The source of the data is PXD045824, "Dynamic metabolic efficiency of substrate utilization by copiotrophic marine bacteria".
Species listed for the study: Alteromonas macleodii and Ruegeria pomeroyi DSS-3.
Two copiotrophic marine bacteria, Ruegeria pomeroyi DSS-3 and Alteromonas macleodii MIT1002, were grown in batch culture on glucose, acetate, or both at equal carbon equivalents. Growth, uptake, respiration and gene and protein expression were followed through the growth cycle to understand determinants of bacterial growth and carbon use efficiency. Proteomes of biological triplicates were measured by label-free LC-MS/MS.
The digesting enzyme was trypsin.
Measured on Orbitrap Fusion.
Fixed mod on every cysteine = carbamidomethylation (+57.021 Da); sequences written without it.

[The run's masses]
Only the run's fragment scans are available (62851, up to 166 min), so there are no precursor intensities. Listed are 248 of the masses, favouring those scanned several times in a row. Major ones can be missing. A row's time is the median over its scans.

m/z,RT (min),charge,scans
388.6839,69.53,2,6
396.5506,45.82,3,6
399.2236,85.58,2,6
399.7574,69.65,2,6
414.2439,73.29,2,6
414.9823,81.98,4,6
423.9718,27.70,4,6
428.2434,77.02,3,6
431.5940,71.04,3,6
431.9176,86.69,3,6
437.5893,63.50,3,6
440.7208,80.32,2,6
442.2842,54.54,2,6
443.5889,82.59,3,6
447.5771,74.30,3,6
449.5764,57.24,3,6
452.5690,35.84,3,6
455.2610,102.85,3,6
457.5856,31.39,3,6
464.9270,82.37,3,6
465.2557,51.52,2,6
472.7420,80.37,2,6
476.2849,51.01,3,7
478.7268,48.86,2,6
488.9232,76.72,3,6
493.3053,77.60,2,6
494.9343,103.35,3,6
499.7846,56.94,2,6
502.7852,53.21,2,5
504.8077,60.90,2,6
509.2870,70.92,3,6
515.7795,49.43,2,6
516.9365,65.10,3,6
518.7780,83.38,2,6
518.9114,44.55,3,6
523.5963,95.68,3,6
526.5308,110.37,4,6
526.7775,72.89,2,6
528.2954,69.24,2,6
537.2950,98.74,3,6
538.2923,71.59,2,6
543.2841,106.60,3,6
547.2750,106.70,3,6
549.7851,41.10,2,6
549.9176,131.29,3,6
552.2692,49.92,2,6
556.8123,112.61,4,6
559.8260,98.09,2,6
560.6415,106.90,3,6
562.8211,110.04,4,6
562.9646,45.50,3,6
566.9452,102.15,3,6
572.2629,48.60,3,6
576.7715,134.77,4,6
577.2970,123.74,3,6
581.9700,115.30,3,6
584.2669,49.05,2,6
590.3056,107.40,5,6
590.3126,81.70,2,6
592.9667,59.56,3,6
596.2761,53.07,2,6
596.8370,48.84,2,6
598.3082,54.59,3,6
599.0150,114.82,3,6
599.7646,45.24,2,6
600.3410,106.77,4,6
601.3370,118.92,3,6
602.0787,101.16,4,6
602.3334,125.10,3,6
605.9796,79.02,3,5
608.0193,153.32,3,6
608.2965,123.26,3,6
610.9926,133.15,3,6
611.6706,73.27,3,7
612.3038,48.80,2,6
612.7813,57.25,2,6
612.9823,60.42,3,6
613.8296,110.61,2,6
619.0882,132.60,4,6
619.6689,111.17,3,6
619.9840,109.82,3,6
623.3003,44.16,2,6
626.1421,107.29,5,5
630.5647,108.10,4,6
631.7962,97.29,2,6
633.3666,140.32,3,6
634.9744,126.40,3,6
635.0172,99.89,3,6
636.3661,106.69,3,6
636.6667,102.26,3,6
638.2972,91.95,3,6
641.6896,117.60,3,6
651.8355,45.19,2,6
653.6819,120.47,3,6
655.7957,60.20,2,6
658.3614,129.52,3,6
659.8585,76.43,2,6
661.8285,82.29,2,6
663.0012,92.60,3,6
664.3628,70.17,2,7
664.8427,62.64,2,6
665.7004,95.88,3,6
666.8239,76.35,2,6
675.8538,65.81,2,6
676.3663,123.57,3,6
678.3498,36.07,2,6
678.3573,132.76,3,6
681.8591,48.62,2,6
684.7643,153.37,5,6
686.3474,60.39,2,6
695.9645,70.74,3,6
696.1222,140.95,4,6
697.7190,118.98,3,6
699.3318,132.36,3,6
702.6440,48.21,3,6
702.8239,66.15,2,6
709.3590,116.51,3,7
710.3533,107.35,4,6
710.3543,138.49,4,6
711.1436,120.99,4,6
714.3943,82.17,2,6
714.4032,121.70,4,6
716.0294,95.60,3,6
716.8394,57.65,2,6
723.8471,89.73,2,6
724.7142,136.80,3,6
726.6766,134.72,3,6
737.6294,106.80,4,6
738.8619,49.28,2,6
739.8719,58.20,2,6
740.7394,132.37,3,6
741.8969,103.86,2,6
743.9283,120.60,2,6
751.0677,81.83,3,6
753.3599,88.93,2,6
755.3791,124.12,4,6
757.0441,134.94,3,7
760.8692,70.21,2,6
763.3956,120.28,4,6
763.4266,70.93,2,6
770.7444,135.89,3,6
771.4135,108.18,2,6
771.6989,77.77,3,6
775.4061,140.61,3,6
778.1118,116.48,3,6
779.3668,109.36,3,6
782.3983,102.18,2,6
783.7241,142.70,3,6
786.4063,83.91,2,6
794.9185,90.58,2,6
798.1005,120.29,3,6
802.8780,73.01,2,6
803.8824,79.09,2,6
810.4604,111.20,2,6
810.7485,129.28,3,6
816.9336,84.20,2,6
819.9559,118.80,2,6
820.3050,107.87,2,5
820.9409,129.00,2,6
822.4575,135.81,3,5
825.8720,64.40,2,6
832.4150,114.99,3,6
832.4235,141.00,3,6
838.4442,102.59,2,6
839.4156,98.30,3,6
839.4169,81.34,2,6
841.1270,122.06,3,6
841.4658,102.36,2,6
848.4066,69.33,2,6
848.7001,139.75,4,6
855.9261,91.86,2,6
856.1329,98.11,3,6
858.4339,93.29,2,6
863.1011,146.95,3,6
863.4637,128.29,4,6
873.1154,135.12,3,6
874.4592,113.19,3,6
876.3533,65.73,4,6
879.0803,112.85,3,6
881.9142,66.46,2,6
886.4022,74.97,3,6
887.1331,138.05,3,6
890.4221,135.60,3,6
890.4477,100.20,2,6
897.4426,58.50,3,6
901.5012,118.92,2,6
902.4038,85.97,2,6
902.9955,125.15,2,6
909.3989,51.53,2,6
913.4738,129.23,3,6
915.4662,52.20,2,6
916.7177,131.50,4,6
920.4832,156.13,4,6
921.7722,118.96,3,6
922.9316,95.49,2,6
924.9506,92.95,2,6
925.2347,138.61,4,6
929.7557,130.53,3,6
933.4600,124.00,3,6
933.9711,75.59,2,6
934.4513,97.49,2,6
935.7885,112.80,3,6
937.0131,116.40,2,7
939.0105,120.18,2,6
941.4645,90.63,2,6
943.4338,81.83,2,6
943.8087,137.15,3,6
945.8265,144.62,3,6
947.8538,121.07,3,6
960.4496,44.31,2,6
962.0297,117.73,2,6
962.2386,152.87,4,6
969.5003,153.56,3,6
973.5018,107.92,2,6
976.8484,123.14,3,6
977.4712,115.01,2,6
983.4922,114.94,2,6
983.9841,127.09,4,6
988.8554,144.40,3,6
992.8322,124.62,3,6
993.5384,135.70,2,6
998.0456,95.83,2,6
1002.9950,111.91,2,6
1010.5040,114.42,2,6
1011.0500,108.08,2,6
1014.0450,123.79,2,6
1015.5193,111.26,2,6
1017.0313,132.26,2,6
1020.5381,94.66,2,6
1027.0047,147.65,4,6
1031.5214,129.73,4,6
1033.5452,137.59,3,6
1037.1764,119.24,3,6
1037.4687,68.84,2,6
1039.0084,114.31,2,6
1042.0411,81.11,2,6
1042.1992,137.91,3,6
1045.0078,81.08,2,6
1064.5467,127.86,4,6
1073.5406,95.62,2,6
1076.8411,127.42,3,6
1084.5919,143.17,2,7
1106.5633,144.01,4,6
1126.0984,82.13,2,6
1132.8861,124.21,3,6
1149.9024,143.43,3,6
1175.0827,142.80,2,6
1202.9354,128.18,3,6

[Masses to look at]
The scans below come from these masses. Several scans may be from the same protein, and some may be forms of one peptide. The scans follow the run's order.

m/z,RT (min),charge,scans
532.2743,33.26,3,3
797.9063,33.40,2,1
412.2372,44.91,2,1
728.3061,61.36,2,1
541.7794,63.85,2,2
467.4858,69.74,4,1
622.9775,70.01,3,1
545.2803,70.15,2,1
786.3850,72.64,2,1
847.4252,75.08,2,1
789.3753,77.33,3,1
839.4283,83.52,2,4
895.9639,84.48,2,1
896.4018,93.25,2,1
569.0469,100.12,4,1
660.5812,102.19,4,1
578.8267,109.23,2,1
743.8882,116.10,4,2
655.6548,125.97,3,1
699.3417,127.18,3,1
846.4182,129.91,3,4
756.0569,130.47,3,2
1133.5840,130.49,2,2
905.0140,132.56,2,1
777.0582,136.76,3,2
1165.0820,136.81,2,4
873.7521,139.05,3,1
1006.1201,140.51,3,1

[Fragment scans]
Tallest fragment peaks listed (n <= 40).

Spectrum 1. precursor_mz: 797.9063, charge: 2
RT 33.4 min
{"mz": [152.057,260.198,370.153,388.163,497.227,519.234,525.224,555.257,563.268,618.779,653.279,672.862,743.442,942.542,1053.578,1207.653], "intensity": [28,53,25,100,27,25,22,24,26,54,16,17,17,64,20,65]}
Peak identities:
260.198	y(2)
743.442	y(7)
942.542	y(9)
1207.653	y(11)
672.862	y(12)^2
388.163	b(3)
525.224	b(4)
653.279	b(5)
519.234	b(9)^2
618.779	b(11)^2
1053.578	y(10)-NH3
370.153	b(3)-H2O
497.227	a(4)
Likeliest peptide: SYHHQAQGQAQVLK (99%)
From: Xanthine-guanine phosphoribosyltransferase (gpt, Q5LRI5)

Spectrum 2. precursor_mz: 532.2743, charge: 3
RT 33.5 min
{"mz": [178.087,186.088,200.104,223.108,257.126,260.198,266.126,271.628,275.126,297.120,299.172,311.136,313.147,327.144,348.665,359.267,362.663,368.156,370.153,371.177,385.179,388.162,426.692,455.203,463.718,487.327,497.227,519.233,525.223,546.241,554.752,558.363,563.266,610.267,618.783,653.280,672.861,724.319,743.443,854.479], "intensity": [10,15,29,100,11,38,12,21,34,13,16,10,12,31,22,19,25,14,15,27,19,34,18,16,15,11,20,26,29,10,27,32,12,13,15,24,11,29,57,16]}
Same neutral mass as scan 1, at another charge and at about the same time. The peaks in common include that scan's b(3), b(4), b(5), b(9)^2, b(11)^2, y(2), y(7) and y(12)^2.
Peak identities:
260.198	y(2)
359.267	y(3)
487.327	y(4)
558.363	y(5)
743.443	y(7)
672.861	y(12)^2
388.162	b(3)
525.223	b(4)
653.280	b(5)
327.144	b(5)^2
724.319	b(6)
362.663	b(6)^2
426.692	b(7)^2
455.203	b(8)^2
519.233	b(9)^2
554.752	b(10)^2
618.783	b(11)^2
854.479	y(8)-NH3
370.153	b(3)-H2O
546.241	b(10)-NH3^2
610.267	b(11)-NH3^2
223.108	a(2)
497.227	a(4)
186.088	int(QG)
200.104	int(QA)
257.126	int(AQG)
266.126	int(HQ)
275.126	int(HH)
299.172	int(AQV)
Likeliest peptide: SYHHQAQGQAQVLK (99%)
From: Xanthine-guanine phosphoribosyltransferase (gpt, Q5LRI5)

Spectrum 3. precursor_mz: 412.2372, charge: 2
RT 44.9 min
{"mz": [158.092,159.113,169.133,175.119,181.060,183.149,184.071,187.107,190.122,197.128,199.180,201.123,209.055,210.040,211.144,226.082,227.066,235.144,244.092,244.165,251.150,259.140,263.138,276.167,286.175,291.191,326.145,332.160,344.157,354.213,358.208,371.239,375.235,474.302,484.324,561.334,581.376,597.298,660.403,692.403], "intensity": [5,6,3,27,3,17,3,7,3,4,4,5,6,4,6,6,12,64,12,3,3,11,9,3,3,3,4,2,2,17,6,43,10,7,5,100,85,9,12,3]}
Peak identities:
175.119	y(1)
276.167	y(2)
375.235	y(3)
474.302	y(4)
561.334	y(5)
660.403	y(6)
263.138	b(2)
158.092	y(1)-NH3
259.140	y(2)-NH3
358.208	y(3)-NH3
332.160	b(3)-H2O
235.144	a(2)
159.113	int(VS-CO)
187.107	int(VS)
201.123	int(VT)
286.175	int(VSV)
Likeliest peptide: YVSVVTR (99%)
From: Mechanosensitive ion channel family protein (SPO0218, Q5LX04)

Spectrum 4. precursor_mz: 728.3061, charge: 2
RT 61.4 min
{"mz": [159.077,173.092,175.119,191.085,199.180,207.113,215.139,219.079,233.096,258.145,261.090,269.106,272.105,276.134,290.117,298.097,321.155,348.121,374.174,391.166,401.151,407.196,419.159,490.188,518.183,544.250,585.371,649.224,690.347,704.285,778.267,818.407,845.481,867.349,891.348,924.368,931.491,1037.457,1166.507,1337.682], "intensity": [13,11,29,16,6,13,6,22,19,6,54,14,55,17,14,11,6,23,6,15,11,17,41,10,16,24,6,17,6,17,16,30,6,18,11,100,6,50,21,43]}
Peak identities:
407.196	y(3)
544.250	y(4)
704.285	y(5)
867.349	y(6)
924.368	y(7)
1037.457	y(8)
1166.507	y(9)
159.077	b(2)
290.117	b(3)
419.159	b(4)
258.145	y(2)-H2O
272.105	b(3)-H2O
401.151	b(4)-H2O
391.166	a(4)
191.085	int(SM-CO)
219.079	int(SM)
233.096	int(ME-CO)
261.090	int(ME)
269.106	int(HM)
298.097	int(CH)
348.121	int(SME)
374.174	int(MEI)
518.183	int(GYCH)
Likeliest peptide: ASMEIGYCHMEK (99%)
From: Cyclase, putative (SPO0835, Q5LV67)

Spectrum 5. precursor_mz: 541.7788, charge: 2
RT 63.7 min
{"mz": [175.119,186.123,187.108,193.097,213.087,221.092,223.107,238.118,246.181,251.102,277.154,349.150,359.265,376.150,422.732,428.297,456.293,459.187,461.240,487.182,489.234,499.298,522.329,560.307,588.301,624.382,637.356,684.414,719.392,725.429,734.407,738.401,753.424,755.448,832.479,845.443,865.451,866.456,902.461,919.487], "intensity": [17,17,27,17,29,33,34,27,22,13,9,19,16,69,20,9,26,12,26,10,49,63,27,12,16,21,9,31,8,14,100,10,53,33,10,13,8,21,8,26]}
Peak identities:
246.181	y(2)
359.265	y(3)
522.329	y(4)
637.356	y(5)
734.407	y(6)
919.487	y(8)
221.092	b(2)
349.150	b(3)
845.443	y(7)-NH3
422.732	y(7)-H2O^2
902.461	y(8)-NH3
193.097	a(2)
376.150	int(PDY)
489.234	int(PDYL)
588.301	int(PDYLV)
Likeliest peptide: YGQPDYLVK (99%)
From: Cyclase, putative (SPO0835, Q5LV67)

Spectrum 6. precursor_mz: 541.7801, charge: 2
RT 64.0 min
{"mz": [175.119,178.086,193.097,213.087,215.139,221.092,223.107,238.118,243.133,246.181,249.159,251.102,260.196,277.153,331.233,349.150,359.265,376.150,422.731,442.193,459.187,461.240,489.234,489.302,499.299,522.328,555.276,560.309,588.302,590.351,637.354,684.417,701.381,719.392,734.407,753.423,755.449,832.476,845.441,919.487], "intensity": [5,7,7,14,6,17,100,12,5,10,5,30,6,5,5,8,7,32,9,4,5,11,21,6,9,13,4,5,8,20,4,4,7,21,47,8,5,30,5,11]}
Same precursor as scan 5 and at about the same time. Recurring here: scan 5's b(2), b(3), y(2), y(3), y(4), y(5), y(6) and y(8).
Peak identities:
246.181	y(2)
359.265	y(3)
522.328	y(4)
637.354	y(5)
734.407	y(6)
919.487	y(8)
221.092	b(2)
349.150	b(3)
845.441	y(7)-NH3
422.731	y(7)-H2O^2
193.097	a(2)
376.150	int(PDY)
489.234	int(PDYL)
588.302	int(PDYLV)
Likeliest peptide: YGQPDYLVK (99%)
From: Cyclase, putative (SPO0835, Q5LV67)

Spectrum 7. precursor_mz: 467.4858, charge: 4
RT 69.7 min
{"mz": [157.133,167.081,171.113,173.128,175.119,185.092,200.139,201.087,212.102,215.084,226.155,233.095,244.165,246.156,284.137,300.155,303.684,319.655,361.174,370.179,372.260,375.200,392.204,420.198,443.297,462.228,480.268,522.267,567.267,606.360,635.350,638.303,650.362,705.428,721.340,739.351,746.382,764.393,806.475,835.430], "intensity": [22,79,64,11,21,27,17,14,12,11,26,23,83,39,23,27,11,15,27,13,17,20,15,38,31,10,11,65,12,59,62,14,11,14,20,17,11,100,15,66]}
Peak identities:
244.165	y(2)
372.260	y(3)
443.297	y(4)
606.360	y(5)
303.684	y(5)^2
705.428	y(6)
806.475	y(7)
226.155	y(2)-H2O
233.095	a(2)
420.198	int(PNAH)
567.267	int(PNAHF)
638.303	int(PNAHFA)
Likeliest peptide: EMYPNAHFATVYAKPK (90%)
From: Xanthine-guanine phosphoribosyltransferase (gpt, Q5LRI5)
Looks chimeric with: VAELFEAR/2 at m/z 467.75, with b(2) 171.113, y(1) 175.119, y(2) 246.156, b(3) 300.155, y(3) 375.200, y(4) 522.267, y(5) 635.350, y(6) 764.393, y(7) 835.430

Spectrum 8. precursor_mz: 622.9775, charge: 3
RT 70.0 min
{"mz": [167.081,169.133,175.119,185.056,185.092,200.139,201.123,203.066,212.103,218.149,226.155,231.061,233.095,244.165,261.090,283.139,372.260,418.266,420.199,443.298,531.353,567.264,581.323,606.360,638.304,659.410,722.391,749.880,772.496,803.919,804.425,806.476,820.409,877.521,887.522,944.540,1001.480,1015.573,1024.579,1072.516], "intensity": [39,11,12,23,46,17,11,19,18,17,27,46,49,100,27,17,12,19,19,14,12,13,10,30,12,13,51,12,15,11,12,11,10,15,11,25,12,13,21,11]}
Same neutral mass as scan 7, at another charge and at about the same time. Shared peaks include scan 7's y(2), y(3), y(4), y(5) and y(7).
Peak identities:
244.165	y(2)
372.260	y(3)
443.298	y(4)
606.360	y(5)
806.476	y(7)
877.521	y(8)
1024.579	y(9)
581.323	y(10)^2
722.391	y(13)^2
803.919	y(14)^2
261.090	b(2)
226.155	y(2)-H2O
233.095	a(2)
200.139	int(AK)
201.123	int(TV)
212.103	int(PN)
283.139	int(PNA)
420.199	int(PNAH)
567.264	int(PNAHF)
638.304	int(PNAHFA)
804.425	y(14)^2 M+1
Likeliest peptide: EMYPNAHFATVYAKPK (99%)
From: Xanthine-guanine phosphoribosyltransferase (gpt, Q5LRI5)

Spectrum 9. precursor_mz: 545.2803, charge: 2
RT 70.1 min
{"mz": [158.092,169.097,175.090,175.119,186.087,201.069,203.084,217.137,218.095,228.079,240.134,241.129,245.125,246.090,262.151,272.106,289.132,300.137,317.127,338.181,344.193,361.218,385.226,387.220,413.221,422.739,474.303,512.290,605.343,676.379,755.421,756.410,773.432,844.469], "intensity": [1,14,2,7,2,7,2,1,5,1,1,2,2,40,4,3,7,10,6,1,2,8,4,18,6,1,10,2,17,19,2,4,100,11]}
Peak identities:
175.119	y(1)
262.151	y(2)
361.218	y(3)
474.303	y(4)
605.343	y(5)
676.379	y(6)
773.432	y(7)
387.220	y(7)^2
844.469	y(8)
422.739	y(8)^2
246.090	b(3)
317.127	b(4)
158.092	y(1)-NH3
245.125	y(2)-NH3
344.193	y(3)-NH3
755.421	y(7)-H2O
756.410	y(7)-NH3
228.079	b(3)-H2O
218.095	a(3)
289.132	a(4)
169.097	int(AP)
175.090	int(MA-CO)
203.084	int(MA)
240.134	int(APA)
300.137	int(MAP)
413.221	int(PAMI)
512.290	int(PAMIV)
Likeliest peptide: GGMAPAMIVSR (99%)
From: Xanthine-guanine phosphoribosyltransferase (gpt, Q5LRI5)

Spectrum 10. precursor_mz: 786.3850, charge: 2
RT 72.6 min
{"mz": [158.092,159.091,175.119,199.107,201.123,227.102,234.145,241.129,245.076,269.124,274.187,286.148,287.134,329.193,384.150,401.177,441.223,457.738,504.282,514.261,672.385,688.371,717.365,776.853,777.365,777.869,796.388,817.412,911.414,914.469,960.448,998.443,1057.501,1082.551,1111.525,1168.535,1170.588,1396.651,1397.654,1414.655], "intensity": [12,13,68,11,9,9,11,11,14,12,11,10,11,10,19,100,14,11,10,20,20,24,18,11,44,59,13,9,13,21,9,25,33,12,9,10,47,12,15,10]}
Peak identities:
175.119	y(1)
717.365	y(6)
960.448	y(9)
1057.501	y(10)
1170.588	y(11)
1414.655	y(13)
286.148	b(2)
401.177	b(3)
514.261	b(4)
911.414	b(9)
1168.535	b(11)
1396.651	b(13)
158.092	y(1)-NH3
287.134	y(2)-NH3
269.124	b(2)-NH3
384.150	b(3)-NH3
777.365	p-NH3^2
245.076	int(ED)
159.091	imm. W
777.869	p-NH3^2 M+1
1397.654	b(13) M+1
Likeliest peptide: REDLPGGEGWAVER with an M+1 precursor (99%)
From: Cyclase, putative (SPO0835, Q5LV67)

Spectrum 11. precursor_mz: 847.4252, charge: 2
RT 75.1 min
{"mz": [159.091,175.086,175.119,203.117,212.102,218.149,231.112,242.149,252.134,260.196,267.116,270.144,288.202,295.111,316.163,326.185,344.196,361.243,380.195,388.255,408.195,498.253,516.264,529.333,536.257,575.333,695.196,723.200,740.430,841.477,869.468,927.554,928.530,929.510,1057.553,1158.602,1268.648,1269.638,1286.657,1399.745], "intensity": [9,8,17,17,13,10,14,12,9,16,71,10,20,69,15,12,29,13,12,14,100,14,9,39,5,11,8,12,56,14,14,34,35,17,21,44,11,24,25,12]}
Peak identities:
260.196	y(2)
361.243	y(3)
529.333	y(5)
740.430	y(7)
841.477	y(8)
1057.553	y(10)
1158.602	y(11)
1286.657	y(12)
1399.745	y(13)
295.111	b(2)
408.195	b(3)
536.257	b(4)
1268.648	y(12)-H2O
1269.638	y(12)-NH3
231.112	b(2)-CH4SO
344.196	b(3)-CH4SO
267.116	a(2)
380.195	a(3)
212.102	int(PN)
242.149	int(IQ)
252.134	int(PAT-H2O)
270.144	int(PAT)
Likeliest peptide: M[Oxidation]FIQTESTPNPATLK (99%)
From: NifU domain protein (SPO0382, Q5LXH0)

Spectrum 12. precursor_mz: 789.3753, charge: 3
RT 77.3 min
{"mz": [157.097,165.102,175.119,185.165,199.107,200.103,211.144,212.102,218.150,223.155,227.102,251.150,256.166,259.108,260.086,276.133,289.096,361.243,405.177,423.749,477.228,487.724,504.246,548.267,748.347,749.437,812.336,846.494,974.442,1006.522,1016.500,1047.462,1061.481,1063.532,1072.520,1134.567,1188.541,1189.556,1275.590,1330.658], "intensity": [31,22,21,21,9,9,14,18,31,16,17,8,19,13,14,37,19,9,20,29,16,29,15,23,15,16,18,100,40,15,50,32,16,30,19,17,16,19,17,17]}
Peak identities:
361.243	y(3)
749.437	y(7)
846.494	y(8)
423.749	y(8)^2
1006.522	y(9)
1063.532	y(10)
1134.567	y(11)
974.442	y(18)^2
157.097	b(2)
256.166	b(3)
1072.520	b(10)
1047.462	y(19)-NH3^2
289.096	int(GAC)
Likeliest peptide: GVVYLHM[Oxidation]QGACAGCPSSTLTLK (90%)
From: NifU domain protein (SPO0382, Q5LXH0)

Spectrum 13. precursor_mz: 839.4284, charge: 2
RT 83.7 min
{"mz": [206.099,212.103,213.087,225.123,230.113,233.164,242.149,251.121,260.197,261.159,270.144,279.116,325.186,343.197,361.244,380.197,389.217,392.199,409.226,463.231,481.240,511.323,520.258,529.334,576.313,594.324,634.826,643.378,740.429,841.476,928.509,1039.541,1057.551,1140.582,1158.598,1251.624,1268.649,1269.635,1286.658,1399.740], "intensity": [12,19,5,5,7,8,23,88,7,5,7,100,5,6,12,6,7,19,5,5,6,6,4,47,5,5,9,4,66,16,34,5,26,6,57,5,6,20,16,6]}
Relative to scan 11, this peptide measures about 15.99 Da lighter. Recurring here: that scan's y(3), y(5), y(7), y(8), y(10), y(11), y(12) and y(13). Shifted by that mass: that scan's b(2) to 279.116, b(3) to 392.199, b(4) to 520.258.
Peak identities:
260.197	y(2)
361.244	y(3)
529.334	y(5)
643.378	y(6)
740.429	y(7)
841.476	y(8)
928.509	y(9)
1057.551	y(10)
1158.598	y(11)
1286.658	y(12)
1399.740	y(13)
279.116	b(2)
392.199	b(3)
520.258	b(4)
511.323	y(5)-H2O
1039.541	y(10)-H2O
1140.582	y(11)-H2O
1268.649	y(12)-H2O
1269.635	y(12)-NH3
634.826	y(12)-H2O^2
251.121	a(2)
212.103	int(PN)
230.113	int(QT)
233.164	int(FI-CO)
242.149	int(IQ)
261.159	int(FI)
270.144	int(PAT)
325.186	int(IQT-H2O)
343.197	int(IQT)
389.217	int(FIQ)
481.240	int(PNPAT)
594.324	int(PNPATL)
Likeliest peptide: MFIQTESTPNPATLK (99%)
From: NifU domain protein (SPO0382, Q5LXH0)

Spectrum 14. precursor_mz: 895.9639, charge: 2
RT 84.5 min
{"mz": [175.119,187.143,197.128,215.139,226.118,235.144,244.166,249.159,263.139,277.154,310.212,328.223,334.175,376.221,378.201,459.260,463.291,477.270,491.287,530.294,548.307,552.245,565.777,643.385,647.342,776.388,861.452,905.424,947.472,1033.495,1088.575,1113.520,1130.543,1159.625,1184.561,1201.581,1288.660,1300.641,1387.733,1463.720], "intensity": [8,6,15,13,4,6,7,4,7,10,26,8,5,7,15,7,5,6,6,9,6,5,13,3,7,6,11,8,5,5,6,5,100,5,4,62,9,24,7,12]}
Peak identities:
175.119	y(1)
647.342	y(6)
776.388	y(7)
905.424	y(8)
1033.495	y(9)
1130.543	y(10)
565.777	y(10)^2
1201.581	y(11)
1300.641	y(12)
1463.720	y(13)
215.139	b(2)
328.223	b(3)
491.287	b(4)
459.260	y(4)-NH3
1113.520	y(10)-NH3
197.128	b(2)-H2O
310.212	b(3)-H2O
643.385	b(6)-H2O
187.143	a(2)
463.291	a(4)
226.118	int(PQ)
235.144	int(YV-CO)
249.159	int(LY-CO)
263.139	int(YV)
277.154	int(LY)
334.175	int(YVA)
376.221	int(LYV)
378.201	int(TLY)
477.270	int(TLYV)
Likeliest peptide: ITLYVAPQEEGNSTLR (99%)
From: Sigma factor regulator PrtR, putative (SPO3126, Q5LNS7)
Looks chimeric with: EFKVEANIGAPQVAYR/2 at m/z 896.47, with y(8) 861.452, y(11) 1159.625, y(12) 1288.660, y(13) 1387.733

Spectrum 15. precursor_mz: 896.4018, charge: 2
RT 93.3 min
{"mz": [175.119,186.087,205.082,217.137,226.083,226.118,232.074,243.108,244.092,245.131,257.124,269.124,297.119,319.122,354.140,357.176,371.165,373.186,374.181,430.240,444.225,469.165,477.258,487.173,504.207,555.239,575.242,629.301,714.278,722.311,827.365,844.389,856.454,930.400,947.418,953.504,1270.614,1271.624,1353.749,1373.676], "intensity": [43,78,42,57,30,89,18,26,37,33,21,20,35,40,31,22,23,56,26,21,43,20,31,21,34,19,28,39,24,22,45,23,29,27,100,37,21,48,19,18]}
Peak identities:
205.082	y(2)
319.122	y(4)
504.207	y(6)
575.242	y(7)
722.311	y(8)
947.418	y(10)
245.131	b(2)
374.181	b(3)
844.389	b(8)
244.092	y(3)-H2O
487.173	y(6)-NH3
930.400	y(10)-NH3
714.278	b(7)-NH3
827.365	b(8)-NH3
217.137	a(2)
186.087	int(GGA)
243.108	int(GQG)
257.124	int(AGQ)
357.176	int(LEN)
373.186	int(PQF)
444.225	int(PQFA)
629.301	int(PQFAGQ)
Likeliest peptide: MLENEGGLPQFAGQGGAD with an M+1 precursor (90%)
From: Mechanosensitive ion channel family protein (SPO0218, Q5LX04)

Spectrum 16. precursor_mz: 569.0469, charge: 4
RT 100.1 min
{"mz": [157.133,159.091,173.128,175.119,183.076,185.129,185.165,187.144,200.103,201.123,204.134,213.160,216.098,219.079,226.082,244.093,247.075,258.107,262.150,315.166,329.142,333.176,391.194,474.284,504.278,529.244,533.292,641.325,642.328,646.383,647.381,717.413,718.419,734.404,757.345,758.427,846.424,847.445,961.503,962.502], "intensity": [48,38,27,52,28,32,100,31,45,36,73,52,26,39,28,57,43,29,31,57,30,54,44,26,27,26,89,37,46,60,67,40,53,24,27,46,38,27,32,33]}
Peak identities:
175.119	y(1)
504.278	y(4)
641.325	y(5)
533.292	b(11)^2
961.503	y(8)-NH3
962.502	y(8)-NH3 M+1
Likeliest peptide: APDGRVLDIAGTEHSLHDLTR (50%)
From: Thioredoxin domain-containing protein (SPOA0270, Q5LKV9), if the peptide is right

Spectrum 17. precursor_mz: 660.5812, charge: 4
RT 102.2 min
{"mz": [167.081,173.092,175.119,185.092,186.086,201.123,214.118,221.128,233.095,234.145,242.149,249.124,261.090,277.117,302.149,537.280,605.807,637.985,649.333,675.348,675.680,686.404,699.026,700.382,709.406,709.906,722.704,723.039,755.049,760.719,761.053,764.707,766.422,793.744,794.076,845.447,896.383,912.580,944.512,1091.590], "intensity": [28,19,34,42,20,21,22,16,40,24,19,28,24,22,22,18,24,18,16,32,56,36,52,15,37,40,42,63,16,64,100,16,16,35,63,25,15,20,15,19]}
Peak identities: none made
Likeliest peptide: unidentified

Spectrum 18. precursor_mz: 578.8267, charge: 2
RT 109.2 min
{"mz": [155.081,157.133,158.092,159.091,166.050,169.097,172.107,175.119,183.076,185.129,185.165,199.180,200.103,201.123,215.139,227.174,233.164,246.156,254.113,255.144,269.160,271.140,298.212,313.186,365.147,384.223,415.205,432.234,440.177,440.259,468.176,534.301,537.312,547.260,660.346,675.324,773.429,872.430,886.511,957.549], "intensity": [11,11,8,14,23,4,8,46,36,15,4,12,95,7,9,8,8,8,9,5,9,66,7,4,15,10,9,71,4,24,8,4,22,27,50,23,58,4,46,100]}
Peak identities:
175.119	y(1)
246.156	y(2)
432.234	y(3)
547.260	y(4)
660.346	y(5)
773.429	y(6)
886.511	y(7)
957.549	y(8)
200.103	b(2)
271.140	b(3)
384.223	b(4)
158.092	y(1)-NH3
415.205	y(3)-NH3
534.301	y(9)-H2O^2
183.076	b(2)-NH3
254.113	b(3)-NH3
172.107	a(2)
157.133	int(AL-CO)
185.129	int(AL)
199.180	int(LL-CO)
227.174	int(LL)
298.212	int(ALL)
313.186	int(QAL)
159.091	imm. W
Likeliest peptide: AQALLLDWAR (99%)
From: Sigma factor regulator PrtR, putative (SPO3126, Q5LNS7)

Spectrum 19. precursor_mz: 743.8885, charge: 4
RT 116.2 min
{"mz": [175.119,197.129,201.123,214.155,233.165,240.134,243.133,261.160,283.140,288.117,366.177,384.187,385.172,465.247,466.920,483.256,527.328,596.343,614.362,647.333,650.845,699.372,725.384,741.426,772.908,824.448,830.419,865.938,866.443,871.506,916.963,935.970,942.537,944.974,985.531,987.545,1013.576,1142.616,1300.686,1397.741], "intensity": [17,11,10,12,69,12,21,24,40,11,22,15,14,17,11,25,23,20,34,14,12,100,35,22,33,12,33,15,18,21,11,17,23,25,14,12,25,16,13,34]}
Peak identities:
175.119	y(1)
527.328	y(5)
614.362	y(6)
871.506	y(8)
942.537	y(9)
1013.576	y(10)
1142.616	y(11)
1300.686	y(13)
650.845	y(13)^2
1397.741	y(14)
699.372	y(14)^2
772.908	y(15)^2
830.419	y(16)^2
865.938	y(17)^2
944.974	y(19)^2
261.160	b(2)
985.531	b(9)
935.970	y(19)-H2O^2
233.165	a(2)
201.123	int(TV)
243.133	int(LE)
283.140	int(PGQ)
288.117	int(TAD)
384.187	int(PGQT)
385.172	int(PSAE)
483.256	int(PGQTV)
596.343	int(PGQTVL)
866.443	y(17)^2 M+1
Likeliest peptide: FLPGQTVLEVGTADFPSAEAAEKSPLAAR (99%)
From: NifU domain protein (SPO0382, Q5LXH0)

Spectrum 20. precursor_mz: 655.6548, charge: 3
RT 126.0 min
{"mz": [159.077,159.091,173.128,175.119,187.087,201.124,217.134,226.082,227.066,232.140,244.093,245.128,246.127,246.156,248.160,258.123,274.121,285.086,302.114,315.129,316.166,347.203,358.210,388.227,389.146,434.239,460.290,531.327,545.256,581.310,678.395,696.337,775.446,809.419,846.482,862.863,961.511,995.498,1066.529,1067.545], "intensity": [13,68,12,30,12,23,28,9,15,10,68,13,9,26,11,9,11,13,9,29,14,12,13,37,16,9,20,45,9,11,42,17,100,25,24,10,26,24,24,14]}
Peak identities:
175.119	y(1)
246.156	y(2)
347.203	y(3)
460.290	y(4)
531.327	y(5)
678.395	y(6)
775.446	y(7)
388.227	y(7)^2
846.482	y(8)
961.511	y(9)
201.124	b(2)
545.256	b(6)
173.128	a(2)
159.077	int(TG)
217.134	int(PF-CO)
245.128	int(PF)
258.123	int(AW)
274.121	int(WS)
302.114	int(WD)
316.166	int(APF)
389.146	int(SWD)
159.091	imm. W
Likeliest peptide: VTGTDAWSWDAPFALTAR (99%)
From: Cyclase, putative (SPO0835, Q5LV67)
Looks chimeric with: DQAWIDFWTK/2 at m/z 655.31, with b(2) 244.093, y(2) 248.160, b(3) 315.129, y(3) 434.239, y(4) 581.310, y(5) 696.337, y(6) 809.419, y(7) 995.498, y(8) 1066.529

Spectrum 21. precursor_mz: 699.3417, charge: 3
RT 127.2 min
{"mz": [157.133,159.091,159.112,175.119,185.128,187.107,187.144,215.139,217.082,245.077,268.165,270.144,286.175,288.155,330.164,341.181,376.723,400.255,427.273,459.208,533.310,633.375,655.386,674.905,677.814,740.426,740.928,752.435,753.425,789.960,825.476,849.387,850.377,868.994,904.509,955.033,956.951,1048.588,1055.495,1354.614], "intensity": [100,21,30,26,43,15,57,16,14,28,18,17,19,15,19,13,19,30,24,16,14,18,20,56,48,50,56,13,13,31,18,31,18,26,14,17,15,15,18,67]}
Peak identities:
400.255	y(4)
1354.614	y(11)
677.814	y(11)^2
849.387	y(14)^2
185.128	b(2)
286.175	b(3)
268.165	b(3)-H2O
157.133	a(2)
330.164	int(TID)
459.208	int(TIDE)
159.091	imm. W
Likeliest peptide: AITIDEVPLDWCFNPGVK plus a sodium ion in place of a proton (+21.982 Da), site not determined (40%)
From: Cyclase, putative (SPO0835, Q5LV67), if the peptide is right

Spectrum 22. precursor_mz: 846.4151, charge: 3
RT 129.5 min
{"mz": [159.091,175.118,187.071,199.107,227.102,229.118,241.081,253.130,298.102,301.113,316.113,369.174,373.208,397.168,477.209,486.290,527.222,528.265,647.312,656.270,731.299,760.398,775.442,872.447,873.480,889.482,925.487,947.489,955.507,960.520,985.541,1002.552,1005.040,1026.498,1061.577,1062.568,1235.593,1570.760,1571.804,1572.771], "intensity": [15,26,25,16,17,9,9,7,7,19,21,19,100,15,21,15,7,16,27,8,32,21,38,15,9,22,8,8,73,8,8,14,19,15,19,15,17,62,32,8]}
Peak identities: none made
Likeliest peptide: unidentified

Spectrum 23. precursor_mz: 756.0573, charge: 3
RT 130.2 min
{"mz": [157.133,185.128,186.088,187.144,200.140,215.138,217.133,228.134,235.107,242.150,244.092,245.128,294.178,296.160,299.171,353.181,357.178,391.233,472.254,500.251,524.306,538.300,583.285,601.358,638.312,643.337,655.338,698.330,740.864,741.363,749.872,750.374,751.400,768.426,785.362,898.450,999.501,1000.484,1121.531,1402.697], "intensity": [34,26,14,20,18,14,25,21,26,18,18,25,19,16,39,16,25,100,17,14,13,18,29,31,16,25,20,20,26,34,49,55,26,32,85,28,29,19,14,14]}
Peak identities:
294.178	y(2)
391.233	y(3)
538.300	y(4)
698.330	y(5)
785.362	y(6)
898.450	y(7)
999.501	y(8)
500.251	y(8)^2
749.872	y(13)^2
185.128	b(2)
299.171	b(3)
655.338	b(6)
768.426	b(7)
740.864	y(13)-H2O^2
741.363	y(13)-NH3^2
638.312	b(6)-NH3
751.400	b(7)-NH3
157.133	a(2)
750.374	p-NH3^3
186.088	int(AN)
187.144	int(TI-CO)
200.140	int(NL-CO)
215.138	int(TI)
217.133	int(FP-CO)
228.134	int(NL)
242.150	int(QL)
244.092	int(DQ)
245.128	int(FP)
296.160	int(PPT)
353.181	int(PPTG)
357.178	int(LDQ)
Likeliest peptide: LANLDQLPPTGFTISCFPFK (99%)
From: Cyclase, putative (SPO0835, Q5LV67)

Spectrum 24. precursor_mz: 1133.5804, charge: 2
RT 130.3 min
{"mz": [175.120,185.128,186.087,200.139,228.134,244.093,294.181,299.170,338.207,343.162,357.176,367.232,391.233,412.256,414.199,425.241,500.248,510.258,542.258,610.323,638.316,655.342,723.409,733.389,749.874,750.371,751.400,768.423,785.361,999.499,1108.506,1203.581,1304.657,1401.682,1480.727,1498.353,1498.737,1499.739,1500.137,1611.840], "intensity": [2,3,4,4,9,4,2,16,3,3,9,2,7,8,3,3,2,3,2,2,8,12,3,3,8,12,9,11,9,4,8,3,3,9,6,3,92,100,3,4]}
The same neutral mass as scan 23, at another charge and at about the same time. Shared peaks include that scan's b(3), b(6), b(7), y(2), y(3), y(6), y(8) and y(13)^2.
Peak identities:
294.181	y(2)
391.233	y(3)
785.361	y(6)
999.499	y(8)
1203.581	y(10)
1401.682	y(12)
1498.737	y(13)
749.874	y(13)^2
1611.840	y(14)
185.128	b(2)
299.170	b(3)
412.256	b(4)
655.342	b(6)
768.423	b(7)
1480.727	y(13)-H2O
510.258	b(5)-NH3
638.316	b(6)-NH3
751.400	b(7)-NH3
186.087	int(AN)
200.139	int(NL-CO)
228.134	int(NL)
244.093	int(DQ)
343.162	int(NLD)
357.176	int(LDQ)
414.199	int(ANLD)
500.248	int(PPTGF)
750.371	y(13)^2 M+1
1499.739	y(13) M+1
Likeliest peptide: LANLDQLPPTGFTISCFPFK (99%)
From: Cyclase, putative (SPO0835, Q5LV67)

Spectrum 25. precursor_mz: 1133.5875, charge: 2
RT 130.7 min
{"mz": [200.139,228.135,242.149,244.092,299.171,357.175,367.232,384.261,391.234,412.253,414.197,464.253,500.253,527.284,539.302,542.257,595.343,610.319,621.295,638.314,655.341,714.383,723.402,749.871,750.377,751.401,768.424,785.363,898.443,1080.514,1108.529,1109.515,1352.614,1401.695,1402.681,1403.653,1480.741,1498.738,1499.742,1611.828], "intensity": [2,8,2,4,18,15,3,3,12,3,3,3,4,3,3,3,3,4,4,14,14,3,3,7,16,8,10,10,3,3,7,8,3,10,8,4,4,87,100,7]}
The same neutral mass as scan 23, in a different charge state and at about the same time. Shared peaks include scan 23's b(3), b(6), b(7), y(3), y(6), y(7) and y(13)^2.
Peak identities:
391.234	y(3)
785.363	y(6)
898.443	y(7)
1401.695	y(12)
1498.738	y(13)
749.871	y(13)^2
1611.828	y(14)
299.171	b(3)
412.253	b(4)
527.284	b(5)
655.341	b(6)
768.424	b(7)
1480.741	y(13)-H2O
638.314	b(6)-NH3
751.401	b(7)-NH3
384.261	a(4)
200.139	int(NL-CO)
228.135	int(NL)
242.149	int(QL)
244.092	int(DQ)
357.175	int(LDQ)
414.197	int(ANLD)
500.253	int(PPTGF)
1499.742	y(13) M+1
Likeliest peptide: LANLDQLPPTGFTISCFPFK (90%)
From: Cyclase, putative (SPO0835, Q5LV67)

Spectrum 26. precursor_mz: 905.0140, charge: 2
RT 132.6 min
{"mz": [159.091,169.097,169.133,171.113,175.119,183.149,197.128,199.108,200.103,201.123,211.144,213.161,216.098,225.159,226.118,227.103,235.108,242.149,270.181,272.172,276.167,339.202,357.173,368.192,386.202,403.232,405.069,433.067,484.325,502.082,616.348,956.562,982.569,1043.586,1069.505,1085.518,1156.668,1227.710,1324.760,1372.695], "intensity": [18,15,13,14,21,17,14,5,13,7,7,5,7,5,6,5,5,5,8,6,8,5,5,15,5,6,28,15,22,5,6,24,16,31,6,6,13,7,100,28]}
Peak identities:
175.119	y(1)
616.348	y(5)
956.562	y(8)
1043.586	y(9)
1156.668	y(10)
1227.710	y(11)
1324.760	y(12)
171.113	b(2)
270.181	b(3)
339.202	b(4)-H2O
169.097	int(PA)
200.103	int(AQ)
201.123	int(IS)
216.098	int(SQ)
226.118	int(QP)
242.149	int(QL)
386.202	int(AISN)
Likeliest peptide: LGVSQPAISNLLAQLER (99%)
From: Transcriptional regulator, LysR family (SPO3668, Q5LM95)

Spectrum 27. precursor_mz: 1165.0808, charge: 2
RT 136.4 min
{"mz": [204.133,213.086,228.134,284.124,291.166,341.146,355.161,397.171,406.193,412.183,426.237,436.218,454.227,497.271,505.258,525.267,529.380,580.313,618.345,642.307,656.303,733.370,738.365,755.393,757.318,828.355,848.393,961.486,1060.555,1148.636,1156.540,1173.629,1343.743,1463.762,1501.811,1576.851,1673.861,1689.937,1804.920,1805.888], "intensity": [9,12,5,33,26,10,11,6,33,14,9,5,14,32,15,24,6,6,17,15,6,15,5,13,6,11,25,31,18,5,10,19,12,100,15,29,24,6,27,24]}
Peak identities:
204.133	y(2)
291.166	y(3)
406.193	y(4)
505.258	y(5)
618.345	y(6)
733.370	y(7)
848.393	y(8)
961.486	y(9)
1060.555	y(10)
1173.629	y(11)
1343.743	y(13)
1501.811	y(15)
1673.861	y(17)
284.124	b(3)
355.161	b(4)
412.183	b(5)
525.267	b(6)
656.303	b(7)
828.355	b(9)
1156.540	b(13)
1463.762	b(16)-H2O
497.271	a(6)
213.086	int(PD)
341.146	int(PDAG)
454.227	int(PDAGL)
Likeliest peptide: APDAGLMGDGTGILVIDDLVDSGK (99%)
From: Xanthine-guanine phosphoribosyltransferase (gpt, Q5LRI5)

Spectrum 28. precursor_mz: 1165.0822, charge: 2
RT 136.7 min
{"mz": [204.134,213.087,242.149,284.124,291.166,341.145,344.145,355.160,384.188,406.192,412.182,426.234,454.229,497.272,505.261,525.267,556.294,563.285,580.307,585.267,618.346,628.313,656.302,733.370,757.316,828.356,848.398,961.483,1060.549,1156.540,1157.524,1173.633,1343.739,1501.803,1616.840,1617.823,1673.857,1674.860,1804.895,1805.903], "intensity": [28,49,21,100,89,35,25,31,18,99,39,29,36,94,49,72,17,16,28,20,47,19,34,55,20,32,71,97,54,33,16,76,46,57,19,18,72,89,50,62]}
Same precursor as scan 27 and at about the same time. Recurring here: that scan's y(7), y(8), y(9), y(10), y(11), y(13), y(15) and y(17).
Peak identities:
204.134	y(2)
291.166	y(3)
406.192	y(4)
505.261	y(5)
618.346	y(6)
733.370	y(7)
848.398	y(8)
961.483	y(9)
1060.549	y(10)
1173.633	y(11)
1343.739	y(13)
1501.803	y(15)
1616.840	y(16)
1673.857	y(17)
1804.895	y(18)
284.124	b(3)
355.160	b(4)
412.182	b(5)
525.267	b(6)
656.302	b(7)
828.356	b(9)
384.188	a(5)
497.272	a(6)
628.313	a(7)
213.087	int(PD)
242.149	int(AGL)
341.145	int(PDAG)
344.145	int(IDD)
454.229	int(PDAGL)
585.267	int(PDAGLM)
1674.860	y(17) M+1
1805.903	y(18) M+1
Likeliest peptide: APDAGLMGDGTGILVIDDLVDSGK (99%)
From: Xanthine-guanine phosphoribosyltransferase (gpt, Q5LRI5)

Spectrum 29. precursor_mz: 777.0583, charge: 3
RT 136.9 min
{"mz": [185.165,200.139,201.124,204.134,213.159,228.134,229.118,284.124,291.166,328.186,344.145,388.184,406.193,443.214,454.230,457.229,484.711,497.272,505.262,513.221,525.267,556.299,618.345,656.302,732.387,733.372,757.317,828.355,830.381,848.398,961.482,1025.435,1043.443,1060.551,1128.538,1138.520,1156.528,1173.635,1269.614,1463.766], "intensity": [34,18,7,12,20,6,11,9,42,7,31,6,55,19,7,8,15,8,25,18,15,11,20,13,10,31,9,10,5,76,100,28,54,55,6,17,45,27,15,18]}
Same neutral mass as scan 28, at another charge and at about the same time. Recurring here: scan 28's y(4), y(5), y(6), y(7), y(8), y(9), y(10) and y(11).
Peak identities:
204.134	y(2)
291.166	y(3)
406.193	y(4)
505.262	y(5)
618.345	y(6)
733.372	y(7)
848.398	y(8)
961.482	y(9)
1060.551	y(10)
1173.635	y(11)
284.124	b(3)
525.267	b(6)
656.302	b(7)
828.355	b(9)
1043.443	b(12)
1156.528	b(13)
1269.614	b(14)
388.184	y(4)-H2O
830.381	y(8)-H2O
1025.435	b(12)-H2O
1138.520	b(13)-H2O
1463.766	b(16)-H2O
497.272	a(6)
1128.538	a(13)
185.165	int(LV-CO)
201.124	int(ID-CO)
213.159	int(LV)
229.118	int(ID)
328.186	int(VID)
344.145	int(IDD)
443.214	int(VIDD)
454.230	int(PDAGL)
457.229	int(IDDL)
Likeliest peptide: APDAGLMGDGTGILVIDDLVDSGK (99%)
From: Xanthine-guanine phosphoribosyltransferase (gpt, Q5LRI5)

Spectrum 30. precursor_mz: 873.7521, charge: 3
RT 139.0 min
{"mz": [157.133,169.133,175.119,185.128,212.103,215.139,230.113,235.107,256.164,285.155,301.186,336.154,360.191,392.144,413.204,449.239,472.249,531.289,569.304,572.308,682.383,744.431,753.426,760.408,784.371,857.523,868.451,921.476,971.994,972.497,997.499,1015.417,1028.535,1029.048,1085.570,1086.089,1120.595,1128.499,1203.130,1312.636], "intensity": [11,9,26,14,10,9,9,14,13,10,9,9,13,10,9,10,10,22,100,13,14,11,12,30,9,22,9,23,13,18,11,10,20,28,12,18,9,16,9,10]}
Peak identities:
175.119	y(1)
472.249	y(4)
569.304	y(5)
285.155	y(5)^2
682.383	y(6)
753.426	y(7)
868.451	y(8)
997.499	y(9)
230.113	b(2)
1015.417	b(9)
1128.499	b(10)
1312.636	b(12)
212.103	b(2)-H2O
392.144	int(FED)
413.204	int(DPLS)
Likeliest peptide: TQDPLSDEELIAYFEDALPPAER (99%)
From: Sigma factor regulator PrtR, putative (SPO3126, Q5LNS7)

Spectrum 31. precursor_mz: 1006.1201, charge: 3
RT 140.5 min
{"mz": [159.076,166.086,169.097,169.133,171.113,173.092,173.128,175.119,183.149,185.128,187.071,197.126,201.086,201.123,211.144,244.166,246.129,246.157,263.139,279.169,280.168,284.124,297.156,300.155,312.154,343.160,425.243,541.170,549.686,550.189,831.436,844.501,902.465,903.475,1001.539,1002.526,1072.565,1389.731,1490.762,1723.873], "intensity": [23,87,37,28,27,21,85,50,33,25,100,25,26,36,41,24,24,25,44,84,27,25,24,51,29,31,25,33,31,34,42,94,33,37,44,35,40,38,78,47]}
Peak identities: none made
Likeliest peptide: not identified

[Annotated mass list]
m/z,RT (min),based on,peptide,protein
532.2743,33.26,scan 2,SYHHQAQGQAQVLK,gpt
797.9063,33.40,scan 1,SYHHQAQGQAQVLK,gpt
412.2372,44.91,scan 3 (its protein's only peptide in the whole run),YVSVVTR,Mechanosensitive ion channel family protein (Q5LX04) (rests on one peptide)
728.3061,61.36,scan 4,ASMEIGYCHMEK,"Cyclase, putative (Q5LV67)"
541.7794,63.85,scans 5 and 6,YGQPDYLVK,"Cyclase, putative (Q5LV67)"
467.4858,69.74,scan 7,EMYPNAHFATVYAKPK,gpt
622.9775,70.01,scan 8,EMYPNAHFATVYAKPK,gpt
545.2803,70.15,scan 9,GGMAPAMIVSR,gpt
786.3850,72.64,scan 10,REDLPGGEGWAVER with an M+1 precursor,"Cyclase, putative (Q5LV67)"
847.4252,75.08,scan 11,M[Oxidation]FIQTESTPNPATLK,NifU domain protein (Q5LXH0)
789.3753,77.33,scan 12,GVVYLHM[Oxidation]QGACAGCPSSTLTLK,NifU domain protein (Q5LXH0)
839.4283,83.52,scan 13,MFIQTESTPNPATLK,NifU domain protein (Q5LXH0)
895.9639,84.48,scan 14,ITLYVAPQEEGNSTLR,"Sigma factor regulator PrtR, putative (Q5LNS7)"
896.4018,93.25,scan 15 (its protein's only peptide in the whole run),MLENEGGLPQFAGQGGAD with an M+1 precursor,Mechanosensitive ion channel family protein (Q5LX04) (rests on one peptide)
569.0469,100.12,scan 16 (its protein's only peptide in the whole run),APDGRVLDIAGTEHSLHDLTR (uncertain),"Thioredoxin domain-containing protein (Q5LKV9), if the peptide is right (rests on one peptide)"
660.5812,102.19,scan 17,not assigned,-
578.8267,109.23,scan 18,AQALLLDWAR,"Sigma factor regulator PrtR, putative (Q5LNS7)"
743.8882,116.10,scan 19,FLPGQTVLEVGTADFPSAEAAEKSPLAAR,NifU domain protein (Q5LXH0)
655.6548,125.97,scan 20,VTGTDAWSWDAPFALTAR,"Cyclase, putative (Q5LV67)"
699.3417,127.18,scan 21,"AITIDEVPLDWCFNPGVK, carrying a sodium ion in place of a proton (+21.982 Da) at an undetermined site (only a guess)","Cyclase, putative (Q5LV67), if the peptide is right"
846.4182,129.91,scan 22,not assigned,-
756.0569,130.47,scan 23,LANLDQLPPTGFTISCFPFK,"Cyclase, putative (Q5LV67)"
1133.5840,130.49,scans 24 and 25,LANLDQLPPTGFTISCFPFK,"Cyclase, putative (Q5LV67)"
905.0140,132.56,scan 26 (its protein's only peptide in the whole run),LGVSQPAISNLLAQLER,"Transcriptional regulator, LysR family (Q5LM95) (rests on one peptide)"
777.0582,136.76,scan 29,APDAGLMGDGTGILVIDDLVDSGK,gpt
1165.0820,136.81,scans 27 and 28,APDAGLMGDGTGILVIDDLVDSGK,gpt
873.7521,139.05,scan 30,TQDPLSDEELIAYFEDALPPAER,"Sigma factor regulator PrtR, putative (Q5LNS7)"
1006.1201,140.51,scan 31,not assigned,-

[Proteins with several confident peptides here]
- Scans 1, 2, 7, 8, 9, 27, 28 and 29: 4 peptides of Xanthine-guanine phosphoribosyltransferase (gpt, Q5LRI5). These scans cover residues 52-62, 76-113 and 120-135 of its 171 residues.
- Scans 3 and 15: 2 peptides of Mechanosensitive ion channel family protein (SPO0218, Q5LX04). These scans cover residues 303-309 and 433-450 of its 450 residues.
- Scans 4, 5, 6, 10, 20, 23, 24 and 25: 5 peptides of Cyclase, putative (SPO0835, Q5LV67). These scans cover residues 54-67, 155-163, 182-199 and 216-247 of its 264 residues. Scan 21 may belong here too.
- Scans 11, 12, 13 and 19: 3 peptides of NifU domain protein (SPO0382, Q5LXH0). These scans cover residues 1-44 and 144-165 of its 187 residues.
- Scans 14, 18 and 30: 3 peptides of Sigma factor regulator PrtR, putative (SPO3126, Q5LNS7). These scans cover residues 2-24, 37-46 and 191-206 of its 248 residues.